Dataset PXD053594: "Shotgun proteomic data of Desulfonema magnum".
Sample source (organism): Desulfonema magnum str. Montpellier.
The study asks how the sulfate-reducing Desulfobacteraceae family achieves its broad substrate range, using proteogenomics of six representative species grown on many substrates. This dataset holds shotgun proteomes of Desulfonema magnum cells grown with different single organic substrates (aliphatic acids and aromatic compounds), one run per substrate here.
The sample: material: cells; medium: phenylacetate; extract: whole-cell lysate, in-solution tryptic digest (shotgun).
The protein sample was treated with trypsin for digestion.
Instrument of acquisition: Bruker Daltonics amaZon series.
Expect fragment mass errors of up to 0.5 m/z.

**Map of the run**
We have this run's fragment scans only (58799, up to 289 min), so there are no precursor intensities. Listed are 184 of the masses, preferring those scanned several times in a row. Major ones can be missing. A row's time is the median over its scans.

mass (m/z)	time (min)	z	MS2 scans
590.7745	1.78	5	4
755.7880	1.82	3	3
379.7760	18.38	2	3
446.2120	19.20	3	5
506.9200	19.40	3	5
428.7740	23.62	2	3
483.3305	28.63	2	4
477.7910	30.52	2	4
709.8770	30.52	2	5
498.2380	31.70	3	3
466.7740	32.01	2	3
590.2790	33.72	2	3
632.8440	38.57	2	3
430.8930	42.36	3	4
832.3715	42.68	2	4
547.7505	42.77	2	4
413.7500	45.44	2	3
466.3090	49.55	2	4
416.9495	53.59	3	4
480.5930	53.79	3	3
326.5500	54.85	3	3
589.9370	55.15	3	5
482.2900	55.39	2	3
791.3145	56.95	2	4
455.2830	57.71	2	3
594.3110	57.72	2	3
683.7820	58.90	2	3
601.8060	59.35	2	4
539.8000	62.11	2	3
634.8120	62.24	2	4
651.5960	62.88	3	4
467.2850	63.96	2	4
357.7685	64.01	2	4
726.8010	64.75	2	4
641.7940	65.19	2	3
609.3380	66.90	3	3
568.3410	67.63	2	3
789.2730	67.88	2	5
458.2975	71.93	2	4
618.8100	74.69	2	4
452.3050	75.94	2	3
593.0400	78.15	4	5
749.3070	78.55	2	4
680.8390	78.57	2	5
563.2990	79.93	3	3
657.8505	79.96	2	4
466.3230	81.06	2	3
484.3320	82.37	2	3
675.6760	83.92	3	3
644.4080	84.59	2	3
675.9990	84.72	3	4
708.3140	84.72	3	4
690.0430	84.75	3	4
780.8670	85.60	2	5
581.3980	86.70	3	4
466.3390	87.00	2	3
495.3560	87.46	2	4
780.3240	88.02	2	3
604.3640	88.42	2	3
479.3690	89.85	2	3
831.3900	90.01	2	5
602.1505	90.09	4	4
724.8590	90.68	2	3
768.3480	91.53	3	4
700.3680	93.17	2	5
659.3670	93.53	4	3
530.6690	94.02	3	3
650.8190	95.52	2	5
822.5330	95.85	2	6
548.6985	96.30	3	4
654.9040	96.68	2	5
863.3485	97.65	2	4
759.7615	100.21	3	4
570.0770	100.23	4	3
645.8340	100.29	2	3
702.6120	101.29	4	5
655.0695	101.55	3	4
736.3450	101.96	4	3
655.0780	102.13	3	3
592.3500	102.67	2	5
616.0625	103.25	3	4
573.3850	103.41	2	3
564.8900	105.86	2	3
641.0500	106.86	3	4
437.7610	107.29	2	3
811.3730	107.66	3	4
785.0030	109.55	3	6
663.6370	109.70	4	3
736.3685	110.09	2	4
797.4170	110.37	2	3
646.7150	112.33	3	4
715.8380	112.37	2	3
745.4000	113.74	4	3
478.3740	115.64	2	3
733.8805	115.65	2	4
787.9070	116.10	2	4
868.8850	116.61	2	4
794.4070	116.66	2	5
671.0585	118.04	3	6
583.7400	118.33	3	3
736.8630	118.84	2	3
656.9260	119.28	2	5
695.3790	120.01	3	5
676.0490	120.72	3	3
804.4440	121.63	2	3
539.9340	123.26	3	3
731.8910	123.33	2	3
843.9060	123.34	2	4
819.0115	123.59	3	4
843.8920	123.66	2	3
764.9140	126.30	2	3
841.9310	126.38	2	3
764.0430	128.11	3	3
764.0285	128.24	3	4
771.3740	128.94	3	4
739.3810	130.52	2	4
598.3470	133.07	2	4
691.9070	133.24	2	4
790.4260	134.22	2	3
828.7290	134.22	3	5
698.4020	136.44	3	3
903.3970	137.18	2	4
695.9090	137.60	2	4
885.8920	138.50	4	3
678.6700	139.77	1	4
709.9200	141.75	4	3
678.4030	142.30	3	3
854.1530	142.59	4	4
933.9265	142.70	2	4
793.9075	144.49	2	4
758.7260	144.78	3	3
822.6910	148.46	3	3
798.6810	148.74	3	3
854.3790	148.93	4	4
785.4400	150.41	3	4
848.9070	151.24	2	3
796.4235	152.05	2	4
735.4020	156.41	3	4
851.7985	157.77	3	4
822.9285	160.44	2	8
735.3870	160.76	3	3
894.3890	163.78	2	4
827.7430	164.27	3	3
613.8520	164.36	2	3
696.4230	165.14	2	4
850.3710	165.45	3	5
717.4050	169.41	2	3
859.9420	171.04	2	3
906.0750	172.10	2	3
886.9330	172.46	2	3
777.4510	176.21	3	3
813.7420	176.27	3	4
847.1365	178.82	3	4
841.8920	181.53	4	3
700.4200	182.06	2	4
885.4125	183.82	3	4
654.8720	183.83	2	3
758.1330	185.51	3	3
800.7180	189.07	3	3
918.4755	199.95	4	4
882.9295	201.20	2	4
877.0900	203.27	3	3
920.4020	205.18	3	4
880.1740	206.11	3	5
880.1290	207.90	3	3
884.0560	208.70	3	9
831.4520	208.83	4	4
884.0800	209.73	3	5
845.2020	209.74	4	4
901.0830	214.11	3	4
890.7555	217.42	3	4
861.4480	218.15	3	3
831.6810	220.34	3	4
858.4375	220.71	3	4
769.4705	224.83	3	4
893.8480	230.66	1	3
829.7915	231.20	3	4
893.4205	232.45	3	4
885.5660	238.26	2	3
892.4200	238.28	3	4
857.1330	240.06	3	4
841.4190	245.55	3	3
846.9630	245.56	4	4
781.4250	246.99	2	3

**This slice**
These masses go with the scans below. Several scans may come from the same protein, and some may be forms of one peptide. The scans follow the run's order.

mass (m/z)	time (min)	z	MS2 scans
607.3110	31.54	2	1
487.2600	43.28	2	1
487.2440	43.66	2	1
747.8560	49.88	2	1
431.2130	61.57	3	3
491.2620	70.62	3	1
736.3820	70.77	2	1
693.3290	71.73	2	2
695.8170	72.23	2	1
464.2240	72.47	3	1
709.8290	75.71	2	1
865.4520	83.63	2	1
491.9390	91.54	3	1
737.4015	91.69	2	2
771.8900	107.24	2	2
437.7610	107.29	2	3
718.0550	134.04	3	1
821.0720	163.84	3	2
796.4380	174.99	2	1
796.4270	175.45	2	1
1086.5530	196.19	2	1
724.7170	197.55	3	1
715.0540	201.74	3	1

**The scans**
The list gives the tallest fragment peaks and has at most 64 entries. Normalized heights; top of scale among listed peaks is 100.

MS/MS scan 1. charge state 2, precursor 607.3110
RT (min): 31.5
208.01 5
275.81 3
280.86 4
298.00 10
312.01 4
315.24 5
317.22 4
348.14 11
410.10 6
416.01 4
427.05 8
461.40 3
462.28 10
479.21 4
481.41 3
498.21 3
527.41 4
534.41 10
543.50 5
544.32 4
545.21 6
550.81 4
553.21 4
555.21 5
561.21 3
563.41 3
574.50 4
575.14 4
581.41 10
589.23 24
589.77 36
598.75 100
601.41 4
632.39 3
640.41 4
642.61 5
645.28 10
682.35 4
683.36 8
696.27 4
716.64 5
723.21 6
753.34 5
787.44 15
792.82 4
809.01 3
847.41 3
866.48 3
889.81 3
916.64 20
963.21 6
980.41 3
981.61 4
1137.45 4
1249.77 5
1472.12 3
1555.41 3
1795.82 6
Top candidate: C[+57.0215]HEAAALINSK
Assignment confidence: very strong, 99%
Annotated peaks:
b2: 298.00
y3: 348.14
b3: 427.05
y4: 461.40
b4: 498.21
y10++: 527.41
b10++: 534.41
y5: 574.50
b6: 640.41
y6: 645.28
b7: 753.34
y8: 787.44
b8: 866.48
y9: 916.64
b9: 980.41

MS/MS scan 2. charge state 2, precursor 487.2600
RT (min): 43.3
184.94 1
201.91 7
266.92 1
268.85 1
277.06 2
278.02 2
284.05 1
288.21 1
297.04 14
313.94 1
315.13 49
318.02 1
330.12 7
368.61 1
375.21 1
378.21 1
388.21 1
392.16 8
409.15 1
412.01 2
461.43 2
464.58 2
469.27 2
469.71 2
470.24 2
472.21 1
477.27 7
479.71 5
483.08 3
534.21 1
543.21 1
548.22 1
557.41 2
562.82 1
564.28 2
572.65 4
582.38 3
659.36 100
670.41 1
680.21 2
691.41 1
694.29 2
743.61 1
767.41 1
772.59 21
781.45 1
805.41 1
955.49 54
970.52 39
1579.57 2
Top candidate: NSLPAVC[+57.0215]GR
Assignment confidence: very strong, 99%
Annotated peaks:
b2: 201.91
b3-H2O: 297.04
b3: 315.13
y6++: 330.12
y3: 392.16
b5: 483.08
b6: 582.38
y6: 659.36
y7: 772.59

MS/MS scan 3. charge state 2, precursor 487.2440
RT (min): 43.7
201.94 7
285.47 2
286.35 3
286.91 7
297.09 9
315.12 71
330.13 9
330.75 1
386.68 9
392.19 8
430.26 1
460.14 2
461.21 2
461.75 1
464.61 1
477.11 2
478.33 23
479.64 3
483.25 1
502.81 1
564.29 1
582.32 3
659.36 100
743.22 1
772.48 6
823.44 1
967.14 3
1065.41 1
Same precursor as scan 2 and at about the same time. Recurring here: that scan's b2, b3, b5, b6, y3, y6, y6++ and y7.
Top candidate: NSLPAVC[+57.0215]GR
Assignment confidence: very strong, 99%
Annotated peaks:
b2: 201.94
b3-H2O: 297.09
b3: 315.12
y6++: 330.13
y7++: 386.68
y3: 392.19
parent-H2O++: 478.33
b5: 483.25
b6-H2O: 564.29
b6: 582.32
y6: 659.36
y7: 772.48

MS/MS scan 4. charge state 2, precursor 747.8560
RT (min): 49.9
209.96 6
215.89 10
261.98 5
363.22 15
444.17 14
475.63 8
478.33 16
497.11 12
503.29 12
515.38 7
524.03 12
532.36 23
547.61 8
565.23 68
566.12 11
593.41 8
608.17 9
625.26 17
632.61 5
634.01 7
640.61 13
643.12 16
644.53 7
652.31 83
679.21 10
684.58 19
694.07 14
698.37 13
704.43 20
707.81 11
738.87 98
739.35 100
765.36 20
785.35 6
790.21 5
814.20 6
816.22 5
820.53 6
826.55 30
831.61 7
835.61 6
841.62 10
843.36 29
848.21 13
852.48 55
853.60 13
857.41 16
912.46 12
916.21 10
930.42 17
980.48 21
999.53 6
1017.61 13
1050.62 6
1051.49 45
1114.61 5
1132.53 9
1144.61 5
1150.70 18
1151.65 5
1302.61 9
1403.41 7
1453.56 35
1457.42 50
Top candidate: TNEVAQSLSSDTSR
Assignment confidence: very strong, 99%
Annotated peaks:
y3: 363.22
b4: 444.17
y4: 478.33
b5-H2O: 497.11
b5: 515.38
y5: 565.23
y5 isotope: 566.12
b6-H2O: 625.26
y12++: 640.61
y6: 652.31
parent-H2O++: 738.87
y7: 765.36
b8: 843.36
y8: 852.48
y8 isotope: 853.60
b9-H2O: 912.46
b9: 930.42
y9: 980.48
b10-H2O: 999.53
b10: 1017.61
y10: 1051.49
b11-H2O: 1114.61
b11: 1132.53
y11: 1150.70
y11 isotope: 1151.65
b13-H2O: 1302.61

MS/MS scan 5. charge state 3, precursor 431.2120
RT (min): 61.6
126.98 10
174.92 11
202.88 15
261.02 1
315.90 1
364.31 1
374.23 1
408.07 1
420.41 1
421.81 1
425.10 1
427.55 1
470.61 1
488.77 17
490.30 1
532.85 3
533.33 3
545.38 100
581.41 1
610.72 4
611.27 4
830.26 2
Top candidate: AMIDGGFMAHNK
Assignment confidence: strong, 90%
Annotated peaks:
a2: 174.92
b2: 202.88
y9++: 488.77
y10++: 545.38
y11++: 610.72

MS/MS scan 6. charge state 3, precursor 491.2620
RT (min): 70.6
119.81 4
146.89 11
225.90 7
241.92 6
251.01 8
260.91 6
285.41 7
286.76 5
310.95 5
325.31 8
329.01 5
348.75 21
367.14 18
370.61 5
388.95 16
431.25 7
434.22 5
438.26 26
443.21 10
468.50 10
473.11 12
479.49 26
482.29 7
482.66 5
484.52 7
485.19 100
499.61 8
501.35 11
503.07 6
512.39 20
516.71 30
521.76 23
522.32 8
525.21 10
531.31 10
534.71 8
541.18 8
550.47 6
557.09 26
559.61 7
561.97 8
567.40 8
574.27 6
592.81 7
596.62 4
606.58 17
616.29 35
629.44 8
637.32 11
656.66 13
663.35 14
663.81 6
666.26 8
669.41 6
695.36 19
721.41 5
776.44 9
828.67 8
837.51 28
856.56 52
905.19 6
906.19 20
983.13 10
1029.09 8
Top candidate: KPVIEEC[+57.0215]DAGLLK
Assignment confidence: very strong, 99%
Annotated peaks:
b3: 325.31
b6++: 348.75
y7++: 388.95
b4: 438.26
parent-H2O+++: 485.19
y5: 501.35
b9++: 521.76
b10-H2O++: 541.18
b5: 567.40
y10++: 574.27
b11++: 606.58
y6: 616.29
b12++ or y12-H2O++: 663.35
y7: 776.44
b7: 856.56

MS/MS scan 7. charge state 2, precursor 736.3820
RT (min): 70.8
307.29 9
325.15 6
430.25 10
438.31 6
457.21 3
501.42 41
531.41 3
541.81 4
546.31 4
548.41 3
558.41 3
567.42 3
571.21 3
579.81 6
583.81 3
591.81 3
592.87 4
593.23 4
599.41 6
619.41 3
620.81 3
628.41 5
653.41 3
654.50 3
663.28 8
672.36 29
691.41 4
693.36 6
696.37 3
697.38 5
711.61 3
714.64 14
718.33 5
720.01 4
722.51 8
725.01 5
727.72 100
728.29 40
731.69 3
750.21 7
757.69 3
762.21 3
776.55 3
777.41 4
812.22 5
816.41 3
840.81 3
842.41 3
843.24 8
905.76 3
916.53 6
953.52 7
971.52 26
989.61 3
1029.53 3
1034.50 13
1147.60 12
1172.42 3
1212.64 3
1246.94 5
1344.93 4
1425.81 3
Same neutral mass as scan 6, at another charge and at about the same time. The peaks in common include that scan's b3, b4, b5, y5 and y7.
Top candidate: KPVIEEC[+57.0215]DAGLLK
Assignment confidence: very strong, 99%
Annotated peaks:
b3-H2O: 307.29
b3: 325.15
y4: 430.25
b4: 438.31
y5: 501.42
b5: 567.42
y6-NH3: 599.41
y12++: 672.36
b6: 696.37
parent-H2O++: 727.72
parent-NH3++: 728.29
y7: 776.55
b8-H2O: 953.52
b8: 971.52
y9: 1034.50
y10: 1147.60
b11: 1212.64

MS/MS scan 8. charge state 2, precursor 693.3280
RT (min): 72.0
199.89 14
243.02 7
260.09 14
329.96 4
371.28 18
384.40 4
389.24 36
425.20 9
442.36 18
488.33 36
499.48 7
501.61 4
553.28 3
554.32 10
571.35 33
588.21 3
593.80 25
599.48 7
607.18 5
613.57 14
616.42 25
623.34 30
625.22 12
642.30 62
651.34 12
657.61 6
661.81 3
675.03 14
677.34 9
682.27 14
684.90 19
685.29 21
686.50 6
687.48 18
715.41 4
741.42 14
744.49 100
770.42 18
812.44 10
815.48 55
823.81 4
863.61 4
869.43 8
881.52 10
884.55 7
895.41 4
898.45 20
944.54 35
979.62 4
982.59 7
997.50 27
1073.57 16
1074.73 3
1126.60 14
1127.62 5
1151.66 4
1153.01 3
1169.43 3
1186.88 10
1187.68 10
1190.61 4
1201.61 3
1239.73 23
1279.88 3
Top candidate: unknown

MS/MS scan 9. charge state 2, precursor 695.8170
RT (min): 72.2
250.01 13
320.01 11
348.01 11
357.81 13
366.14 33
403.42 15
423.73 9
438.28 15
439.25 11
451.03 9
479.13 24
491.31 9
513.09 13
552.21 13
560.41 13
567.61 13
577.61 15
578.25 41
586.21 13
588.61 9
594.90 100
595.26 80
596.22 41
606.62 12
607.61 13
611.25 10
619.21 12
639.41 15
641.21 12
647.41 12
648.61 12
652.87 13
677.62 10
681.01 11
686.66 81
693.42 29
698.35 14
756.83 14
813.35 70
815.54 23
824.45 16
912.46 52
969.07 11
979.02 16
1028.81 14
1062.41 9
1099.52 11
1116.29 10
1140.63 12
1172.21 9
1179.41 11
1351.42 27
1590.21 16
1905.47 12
Top candidate: SDYLVDMEYKK
Assignment confidence: very strong, 99%
Annotated peaks:
b3-H2O: 348.01
b3: 366.14
y3: 438.28
b4: 479.13
b5: 578.25
y9++: 594.90
parent-H2O++: 686.66
b6: 693.42
y5: 698.35
y6: 813.35
b7: 824.45
y7: 912.46

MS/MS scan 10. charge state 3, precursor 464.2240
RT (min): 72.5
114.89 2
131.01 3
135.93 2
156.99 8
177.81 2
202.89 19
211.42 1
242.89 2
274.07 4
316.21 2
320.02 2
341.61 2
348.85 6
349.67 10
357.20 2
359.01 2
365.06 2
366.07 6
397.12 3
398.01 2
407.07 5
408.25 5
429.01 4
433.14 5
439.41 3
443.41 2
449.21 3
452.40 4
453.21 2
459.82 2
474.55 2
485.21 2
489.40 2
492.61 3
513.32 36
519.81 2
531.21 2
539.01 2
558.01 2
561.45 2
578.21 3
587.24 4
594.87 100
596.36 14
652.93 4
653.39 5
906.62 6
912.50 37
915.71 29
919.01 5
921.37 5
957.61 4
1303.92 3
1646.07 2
Same neutral mass as scan 9, at another charge and at about the same time. The peaks in common include that scan's b3, b5, y7 and y9++.
Top candidate: SDYLVDMEYKK
Assignment confidence: very strong, 99%
Annotated peaks:
immonium Y: 135.93
b2: 202.89
y5++: 349.67
b3: 366.07
y9+++: 397.12
y6++: 407.07
y8++: 513.32
b5: 578.21
y9++: 594.87
y7: 912.50

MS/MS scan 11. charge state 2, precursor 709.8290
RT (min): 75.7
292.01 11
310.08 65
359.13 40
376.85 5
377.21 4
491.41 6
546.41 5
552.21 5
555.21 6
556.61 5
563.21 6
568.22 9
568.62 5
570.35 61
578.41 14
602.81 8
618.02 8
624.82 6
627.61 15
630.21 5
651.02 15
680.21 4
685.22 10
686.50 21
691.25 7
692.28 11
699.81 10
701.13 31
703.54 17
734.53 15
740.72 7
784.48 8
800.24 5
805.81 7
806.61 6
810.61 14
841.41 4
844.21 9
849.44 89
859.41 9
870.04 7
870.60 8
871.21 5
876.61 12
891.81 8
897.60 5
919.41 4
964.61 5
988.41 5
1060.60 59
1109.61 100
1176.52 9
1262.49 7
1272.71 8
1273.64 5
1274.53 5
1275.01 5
Top candidate: RSDYLVDMEYK
Assignment confidence: very strong, 99%
Annotated peaks:
y2: 310.08
b3: 359.13
y4-H2O: 552.21
y4: 570.35
y5: 685.22
parent-H2O++: 701.13
b6: 734.53
y6: 784.48
b7: 849.44
y7: 897.60
y8: 1060.60
b9: 1109.61
b10: 1272.71
b10 isotope: 1273.64

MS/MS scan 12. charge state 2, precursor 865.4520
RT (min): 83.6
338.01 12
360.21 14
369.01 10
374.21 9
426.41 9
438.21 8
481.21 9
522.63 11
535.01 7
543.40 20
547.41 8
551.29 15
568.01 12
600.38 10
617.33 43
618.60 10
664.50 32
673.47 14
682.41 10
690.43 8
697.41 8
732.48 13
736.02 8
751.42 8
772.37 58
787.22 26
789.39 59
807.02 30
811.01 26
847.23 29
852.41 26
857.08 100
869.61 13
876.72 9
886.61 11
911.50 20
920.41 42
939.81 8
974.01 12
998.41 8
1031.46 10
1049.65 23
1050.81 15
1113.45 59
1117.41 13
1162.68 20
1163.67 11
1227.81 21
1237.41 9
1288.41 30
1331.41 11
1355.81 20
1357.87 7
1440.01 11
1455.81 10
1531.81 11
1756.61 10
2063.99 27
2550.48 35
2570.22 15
Top candidate: ANIGVLIETSDNEVKK
Assignment confidence: very strong, 99%
Annotated peaks:
b4-H2O: 338.01
y3: 374.21
b5-NH3: 438.21
b6-NH3: 551.29
y5-NH3: 600.38
y5: 617.33
b7-NH3: 664.50
y6: 732.48
b9: 911.50
y8: 920.41
b10: 998.41
y9-H2O: 1031.46
y9: 1049.65
y9 isotope: 1050.81
b11: 1113.45
y10: 1162.68
y10 isotope: 1163.67
b12: 1227.81
y12-NH3: 1357.87
b14: 1455.81

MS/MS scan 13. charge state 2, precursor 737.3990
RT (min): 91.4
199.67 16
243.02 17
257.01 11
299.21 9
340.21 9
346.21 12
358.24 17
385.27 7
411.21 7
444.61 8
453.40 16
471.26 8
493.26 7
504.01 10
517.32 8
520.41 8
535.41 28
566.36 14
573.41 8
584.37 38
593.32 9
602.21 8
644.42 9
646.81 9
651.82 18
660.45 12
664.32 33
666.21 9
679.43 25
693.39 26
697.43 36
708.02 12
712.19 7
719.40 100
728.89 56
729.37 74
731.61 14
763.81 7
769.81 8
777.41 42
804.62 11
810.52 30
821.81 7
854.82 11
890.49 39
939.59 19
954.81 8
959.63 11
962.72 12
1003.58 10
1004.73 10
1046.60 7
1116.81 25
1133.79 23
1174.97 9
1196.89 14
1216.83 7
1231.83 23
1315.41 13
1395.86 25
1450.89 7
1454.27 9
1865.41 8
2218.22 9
Top candidate: NKDLLILEEQMK
Assignment confidence: very strong, 99%
Annotated peaks:
b3-H2O: 340.21
b3: 358.24
b4-H2O: 453.40
b4: 471.26
y8-H2O++: 493.26
y4-H2O: 517.32
y4: 535.41
b5-H2O: 566.36
b5: 584.37
y5: 664.32
b6-H2O: 679.43
b6: 697.43
parent-H2O++: 728.89
parent-NH3++: 729.37
y6: 777.41
b7: 810.52
y7: 890.49
b8: 939.59
y8: 1003.58
y9: 1116.81
y10: 1231.83

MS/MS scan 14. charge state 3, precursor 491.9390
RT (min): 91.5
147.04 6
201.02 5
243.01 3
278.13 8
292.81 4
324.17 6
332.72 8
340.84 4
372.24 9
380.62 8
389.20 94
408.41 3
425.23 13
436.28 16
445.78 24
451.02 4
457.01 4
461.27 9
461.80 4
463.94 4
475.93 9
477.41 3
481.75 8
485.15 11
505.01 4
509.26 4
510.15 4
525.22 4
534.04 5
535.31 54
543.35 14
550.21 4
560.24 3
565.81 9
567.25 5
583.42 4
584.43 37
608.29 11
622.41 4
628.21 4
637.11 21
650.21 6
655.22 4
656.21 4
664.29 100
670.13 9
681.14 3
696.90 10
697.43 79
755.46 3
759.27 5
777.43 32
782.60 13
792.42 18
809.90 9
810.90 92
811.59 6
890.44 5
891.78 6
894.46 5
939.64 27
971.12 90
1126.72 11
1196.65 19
The same neutral mass as scan 13, at another charge and at about the same time. Recurring here: scan 13's b5, b6, b8, y4, y5, y6 and y7.
Top candidate: NKDLLILEEQMK
Assignment confidence: very strong, 99%
Annotated peaks:
y1: 147.04
y2: 278.13
b5++: 292.81
y5++: 332.72
y6++: 389.20
y7++: 445.78
b8-H2O++: 461.27
y4: 535.31
b5: 584.43
y5: 664.29
b6: 697.43
y6: 777.43
a7: 782.60
y7: 890.44
b8: 939.64
b10: 1196.65

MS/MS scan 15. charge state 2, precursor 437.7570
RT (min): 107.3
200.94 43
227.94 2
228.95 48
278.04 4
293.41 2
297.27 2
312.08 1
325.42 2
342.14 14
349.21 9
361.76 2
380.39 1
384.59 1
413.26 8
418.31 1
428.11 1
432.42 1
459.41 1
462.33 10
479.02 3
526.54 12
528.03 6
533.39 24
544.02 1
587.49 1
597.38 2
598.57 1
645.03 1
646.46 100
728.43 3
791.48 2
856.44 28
Top candidate: DILAIAMK
Assignment confidence: very strong, 99%
Annotated peaks:
b2: 228.95
y2: 278.04
b3: 342.14
y3: 349.21
b4: 413.26
y4: 462.33
b5: 526.54
y5: 533.39
b6: 597.38
b6 isotope: 598.57
y6: 646.46
b7: 728.43

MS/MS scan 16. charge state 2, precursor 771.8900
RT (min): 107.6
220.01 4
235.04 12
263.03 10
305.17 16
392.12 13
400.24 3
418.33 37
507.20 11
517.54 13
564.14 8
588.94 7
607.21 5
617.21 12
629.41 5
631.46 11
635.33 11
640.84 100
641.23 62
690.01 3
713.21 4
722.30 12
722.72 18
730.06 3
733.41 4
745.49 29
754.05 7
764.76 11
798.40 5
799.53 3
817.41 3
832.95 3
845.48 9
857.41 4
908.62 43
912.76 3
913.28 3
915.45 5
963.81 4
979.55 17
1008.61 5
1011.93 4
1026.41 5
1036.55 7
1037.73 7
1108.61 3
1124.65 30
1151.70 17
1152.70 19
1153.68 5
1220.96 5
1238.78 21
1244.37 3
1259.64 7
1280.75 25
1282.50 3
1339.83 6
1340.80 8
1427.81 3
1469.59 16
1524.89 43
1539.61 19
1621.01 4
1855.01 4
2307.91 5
Top candidate: VYEN[+0.9840]GAYDLVITGK
Assignment confidence: very strong, 99%
Annotated peaks:
a2: 235.04
b2: 263.03
y3: 305.17
b3: 392.12
y4-H2O: 400.24
y4: 418.33
b4: 507.20
y5: 517.54
b5: 564.14
a6: 607.21
b6-H2O: 617.21
b6: 635.33
y12++: 640.84
y13++: 722.72
y7: 745.49
b7: 798.40
b7 isotope: 799.53
y8: 908.62
b8: 913.28
y9: 979.55
b9-H2O: 1008.61
b9: 1026.41
y10: 1036.55
b10-NH3: 1108.61
y11: 1151.70
b11: 1238.78
y12: 1280.75
b12: 1339.83

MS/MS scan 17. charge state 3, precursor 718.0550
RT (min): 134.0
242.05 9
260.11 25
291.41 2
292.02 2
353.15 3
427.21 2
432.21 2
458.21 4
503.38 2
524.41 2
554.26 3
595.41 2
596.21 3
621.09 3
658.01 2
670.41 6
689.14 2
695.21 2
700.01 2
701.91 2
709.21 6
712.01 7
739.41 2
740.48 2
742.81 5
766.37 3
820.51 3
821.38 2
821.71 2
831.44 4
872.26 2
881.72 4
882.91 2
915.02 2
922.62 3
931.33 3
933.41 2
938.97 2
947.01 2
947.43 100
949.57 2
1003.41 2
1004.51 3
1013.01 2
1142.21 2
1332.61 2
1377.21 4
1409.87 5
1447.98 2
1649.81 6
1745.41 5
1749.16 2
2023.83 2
Top candidate: SGFVTEELKDILDSDKDIK
Assignment confidence: very strong, 99%
Annotated peaks:
y2-H2O: 242.05
y2: 260.11
b3: 292.02
y6++: 353.15
y4: 503.38
b12-H2O++: 658.01
y18+++: 689.14
parent-H2O+++: 712.01
y13++: 766.37
y7: 820.51
y15++: 881.72
y16++: 931.33
y8: 933.41
b17++: 947.43
b18++: 1003.41
y17++: 1004.51
b12: 1332.61
b15: 1649.81

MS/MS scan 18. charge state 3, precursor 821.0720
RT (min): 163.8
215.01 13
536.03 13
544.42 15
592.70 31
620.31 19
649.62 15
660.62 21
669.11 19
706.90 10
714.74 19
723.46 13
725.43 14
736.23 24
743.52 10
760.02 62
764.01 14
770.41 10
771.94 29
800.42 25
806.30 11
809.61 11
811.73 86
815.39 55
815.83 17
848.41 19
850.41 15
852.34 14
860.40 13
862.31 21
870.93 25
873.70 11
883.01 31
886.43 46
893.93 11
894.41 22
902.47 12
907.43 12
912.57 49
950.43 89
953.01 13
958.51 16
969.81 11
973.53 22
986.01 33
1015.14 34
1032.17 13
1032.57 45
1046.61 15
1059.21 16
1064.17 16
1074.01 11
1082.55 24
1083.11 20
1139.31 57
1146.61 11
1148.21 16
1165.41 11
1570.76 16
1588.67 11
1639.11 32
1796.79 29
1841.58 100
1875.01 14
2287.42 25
Top candidate: AIITYEDLNMLLNHTVEGVC[+57.0215]R
Assignment confidence: very strong, 99%
Annotated peaks:
b5-H2O: 544.42
y10++: 592.70
y5: 620.31
y11++: 649.62
y12++: 714.74
y19+++: 760.02
y13++: 771.94
b7: 806.30
parent-H2O+++: 815.39
y15++: 886.43
b16-H2O++: 912.57
y16++: 950.43
b17++: 986.01
y17++: 1032.17
b19++: 1064.17
y18++: 1082.55
y19++: 1139.31
b10-H2O: 1146.61

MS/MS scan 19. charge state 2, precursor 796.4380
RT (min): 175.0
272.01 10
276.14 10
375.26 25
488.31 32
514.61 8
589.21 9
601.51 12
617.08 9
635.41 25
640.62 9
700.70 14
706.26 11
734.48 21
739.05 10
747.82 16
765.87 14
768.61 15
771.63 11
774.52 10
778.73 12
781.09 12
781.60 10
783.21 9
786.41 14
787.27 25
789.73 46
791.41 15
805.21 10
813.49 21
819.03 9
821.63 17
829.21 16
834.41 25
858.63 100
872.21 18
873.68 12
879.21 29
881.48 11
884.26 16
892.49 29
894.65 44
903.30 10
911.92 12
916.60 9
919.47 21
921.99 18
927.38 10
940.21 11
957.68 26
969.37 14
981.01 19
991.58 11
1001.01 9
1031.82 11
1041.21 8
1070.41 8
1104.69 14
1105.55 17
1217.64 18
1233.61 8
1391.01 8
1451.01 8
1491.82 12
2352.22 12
Top candidate: SDFDGLVSAVLLVEK
Assignment confidence: very strong, 99%
Annotated peaks:
y2: 276.14
y3: 375.26
y4: 488.31
y5: 601.51
b6: 635.41
y6: 700.70
b7: 734.48
y7: 771.63
parent-H2O++: 787.27
b8: 821.63
y8: 858.63
b9: 892.49
y9: 957.68
b10: 991.58
b11: 1104.69
b12: 1217.64

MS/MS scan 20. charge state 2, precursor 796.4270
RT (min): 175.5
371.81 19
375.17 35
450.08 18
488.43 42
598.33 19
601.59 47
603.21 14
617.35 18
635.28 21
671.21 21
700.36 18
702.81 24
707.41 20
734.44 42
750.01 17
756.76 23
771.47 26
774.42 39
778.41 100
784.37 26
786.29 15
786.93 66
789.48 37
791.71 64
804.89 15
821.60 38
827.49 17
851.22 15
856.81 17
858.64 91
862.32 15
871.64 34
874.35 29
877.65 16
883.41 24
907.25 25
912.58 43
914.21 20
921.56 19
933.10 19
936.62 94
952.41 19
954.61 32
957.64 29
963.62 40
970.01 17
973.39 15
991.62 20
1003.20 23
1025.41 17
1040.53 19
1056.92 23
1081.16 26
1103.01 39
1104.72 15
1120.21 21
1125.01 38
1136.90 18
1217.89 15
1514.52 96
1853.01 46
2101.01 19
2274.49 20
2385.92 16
Same precursor as scan 19 and at about the same time. Recurring here: scan 19's b12, y3, y4, y5, y6, y7, y8 and y9.
Top candidate: SDFDGLVSAVLLVEK
Assignment confidence: very strong, 99%
Annotated peaks:
y3: 375.17
y4: 488.43
y5: 601.59
b6-H2O: 617.35
b6: 635.28
y6: 700.36
b7: 734.44
y7: 771.47
parent-H2O++: 786.93
b8: 821.60
y8: 858.64
b9-H2O: 874.35
y9: 957.64
b10-H2O: 973.39
b10: 991.62
b11: 1104.72
b12: 1217.89

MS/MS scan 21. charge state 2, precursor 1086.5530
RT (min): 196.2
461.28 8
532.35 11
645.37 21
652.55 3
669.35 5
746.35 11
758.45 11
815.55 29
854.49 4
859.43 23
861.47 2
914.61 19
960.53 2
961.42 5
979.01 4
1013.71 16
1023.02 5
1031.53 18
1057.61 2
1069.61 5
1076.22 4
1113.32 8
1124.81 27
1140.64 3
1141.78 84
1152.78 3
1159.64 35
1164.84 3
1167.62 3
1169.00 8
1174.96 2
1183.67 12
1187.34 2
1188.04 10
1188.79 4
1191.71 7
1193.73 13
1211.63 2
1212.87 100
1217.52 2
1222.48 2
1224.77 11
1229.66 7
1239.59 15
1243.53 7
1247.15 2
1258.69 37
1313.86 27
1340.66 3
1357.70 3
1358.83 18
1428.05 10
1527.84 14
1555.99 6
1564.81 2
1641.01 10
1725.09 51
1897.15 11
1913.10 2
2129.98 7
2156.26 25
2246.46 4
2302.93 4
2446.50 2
Top candidate: FEGDPAEITAQVVGLLANEAK
Assignment confidence: very strong, 99%
Annotated peaks:
y4: 461.28
y5: 532.35
y6: 645.37
b7: 746.35
y7: 758.45
y8: 815.55
b8: 859.43
y9: 914.61
b9: 960.53
y10: 1013.71
b10: 1031.53
y11: 1141.78
b11: 1159.64
y12: 1212.87
b12: 1258.69
y13: 1313.86
b13-NH3: 1340.66
b13: 1357.70
b15: 1527.84
y15: 1555.99
b16: 1641.01

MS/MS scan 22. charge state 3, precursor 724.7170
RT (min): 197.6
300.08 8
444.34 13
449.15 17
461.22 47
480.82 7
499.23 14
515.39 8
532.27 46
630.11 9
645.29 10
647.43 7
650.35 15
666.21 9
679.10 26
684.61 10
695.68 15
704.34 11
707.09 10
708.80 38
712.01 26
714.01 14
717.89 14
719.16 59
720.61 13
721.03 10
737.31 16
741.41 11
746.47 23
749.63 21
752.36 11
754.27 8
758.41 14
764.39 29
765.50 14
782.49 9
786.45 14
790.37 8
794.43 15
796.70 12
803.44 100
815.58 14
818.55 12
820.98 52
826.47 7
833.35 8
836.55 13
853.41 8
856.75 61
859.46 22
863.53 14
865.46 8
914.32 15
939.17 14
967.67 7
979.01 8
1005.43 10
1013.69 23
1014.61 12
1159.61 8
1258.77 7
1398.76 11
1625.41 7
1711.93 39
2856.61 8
Same neutral mass as scan 21, at another charge. Recurring here: scan 21's b8, b11, b12, y4, y5, y6, y7 and y8.
Top candidate: FEGDPAEITAQVVGLLANEAK
Assignment confidence: very strong, 99%
Annotated peaks:
b4: 449.15
y4: 461.22
b9++: 480.82
y5: 532.27
b12++: 630.11
y6: 645.29
b13++: 679.10
y14++: 714.01
y7-NH3: 741.41
y7: 758.41
b15++: 764.39
y8: 815.58
b16++: 820.98
y17-H2O++: 853.41
b17++: 856.75
b8: 859.46
y10 or b20++: 1013.69
b11: 1159.61
b12: 1258.77
b17: 1711.93

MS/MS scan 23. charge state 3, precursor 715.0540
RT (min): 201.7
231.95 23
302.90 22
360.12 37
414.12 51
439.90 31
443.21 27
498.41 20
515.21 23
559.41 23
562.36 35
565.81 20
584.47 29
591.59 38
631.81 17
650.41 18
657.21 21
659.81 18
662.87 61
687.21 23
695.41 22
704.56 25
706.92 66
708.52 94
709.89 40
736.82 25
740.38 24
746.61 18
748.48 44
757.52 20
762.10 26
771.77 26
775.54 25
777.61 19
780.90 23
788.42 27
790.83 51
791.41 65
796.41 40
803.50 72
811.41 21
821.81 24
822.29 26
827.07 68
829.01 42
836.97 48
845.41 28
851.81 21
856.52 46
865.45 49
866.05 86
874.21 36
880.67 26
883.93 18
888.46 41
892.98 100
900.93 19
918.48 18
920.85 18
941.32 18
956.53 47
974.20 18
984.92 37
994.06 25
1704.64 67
Top candidate: GVWAGGDIVTGAATVILAMGAGR
Assignment confidence: very strong, 99%
Annotated peaks:
y2: 231.95
y4: 360.12
b4: 414.12
a5: 443.21
b11-H2O++: 498.41
y6: 562.36
y12++: 565.81
y8: 788.42
b17++: 791.41
b18++: 827.07
y18++: 836.97
y19++: 865.45
y20++: 900.93
b20++: 920.85
b10 or b21++: 956.53
b22++: 984.92
y21++: 994.06

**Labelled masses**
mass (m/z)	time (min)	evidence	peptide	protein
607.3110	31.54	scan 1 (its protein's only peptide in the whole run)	C[+57.0215]HEAAALINSK	Double Cache domain-containing protein (A0A975GLK2) (rests on one peptide)
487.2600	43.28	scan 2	NSLPAVC[+57.0215]GR	Glutamate synthase (NADPH), homotetrameric (A0A975BU42)
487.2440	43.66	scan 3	NSLPAVC[+57.0215]GR	Glutamate synthase (NADPH), homotetrameric (A0A975BU42)
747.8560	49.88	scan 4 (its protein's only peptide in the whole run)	TNEVAQSLSSDTSR	4Fe-4S ferredoxin iron-sulfur binding domain protein (A0A975BRE2) (rests on one peptide)
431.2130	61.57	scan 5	AMIDGGFMAHNK	BamP
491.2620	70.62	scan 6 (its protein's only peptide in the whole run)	KPVIEEC[+57.0215]DAGLLK	PocR domain-containing protein (A0A975BPQ5) (rests on one peptide)
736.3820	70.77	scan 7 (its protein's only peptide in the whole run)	KPVIEEC[+57.0215]DAGLLK	PocR domain-containing protein (A0A975BPQ5) (rests on one peptide)
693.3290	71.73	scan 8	unlabelled	-
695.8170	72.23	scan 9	SDYLVDMEYKK	Rubrerythrin domain-containing protein (A0A975BQ45)
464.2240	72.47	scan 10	SDYLVDMEYKK	Rubrerythrin domain-containing protein (A0A975BQ45)
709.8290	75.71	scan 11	RSDYLVDMEYK	Rubrerythrin domain-containing protein (A0A975BQ45)
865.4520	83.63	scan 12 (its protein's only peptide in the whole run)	ANIGVLIETSDNEVKK	etfA1 (rests on one peptide)
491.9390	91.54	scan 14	NKDLLILEEQMK	Oxidoreductase domain-containing protein (A0A975BTD4)
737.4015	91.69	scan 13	NKDLLILEEQMK	Oxidoreductase domain-containing protein (A0A975BTD4)
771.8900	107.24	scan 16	VYEN[+0.9840]GAYDLVITGK	BamO
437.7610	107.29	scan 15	DILAIAMK	Rubrerythrin domain-containing protein (A0A975BQ45)
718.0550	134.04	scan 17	SGFVTEELKDILDSDKDIK	Oxidoreductase domain-containing protein (A0A975BTD4)
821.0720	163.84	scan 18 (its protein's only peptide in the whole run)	AIITYEDLNMLLNHTVEGVC[+57.0215]R	GAF domain-containing protein (A0A975GQR6) (rests on one peptide)
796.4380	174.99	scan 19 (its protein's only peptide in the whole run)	SDFDGLVSAVLLVEK	Exopolyphosphatase (A0A975BT98) (rests on one peptide)
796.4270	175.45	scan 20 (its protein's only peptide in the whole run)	SDFDGLVSAVLLVEK	Exopolyphosphatase (A0A975BT98) (rests on one peptide)
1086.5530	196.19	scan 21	FEGDPAEITAQVVGLLANEAK	BamO
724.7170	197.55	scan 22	FEGDPAEITAQVVGLLANEAK	BamO
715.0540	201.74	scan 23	GVWAGGDIVTGAATVILAMGAGR	Glutamate synthase (NADPH), homotetrameric (A0A975BU42)

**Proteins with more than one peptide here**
- Scans 2, 3 and 23: 2 peptides of Glutamate synthase (NADPH), homotetrameric (dnm_073720, A0A975BU42). These scans cover residues 88-96 and 434-456 of its 470 residues.
- Scans 9, 10, 11 and 15: 3 peptides of Rubrerythrin domain-containing protein (dnm_056420, A0A975BQ45). These scans cover residues 79-90 and 96-103 of its 155 residues.
- Scans 13, 14 and 17: 2 peptides of Oxidoreductase domain-containing protein (dnm_073740, A0A975BTD4). These scans cover residues 136-147 and 165-183 of its 278 residues.
- Scans 16, 21 and 22: 2 peptides of Electron transfer flavoprotein, subunit beta (BamO, A0A975GRI1). These scans cover residues 103-116 and 238-258 of its 260 residues.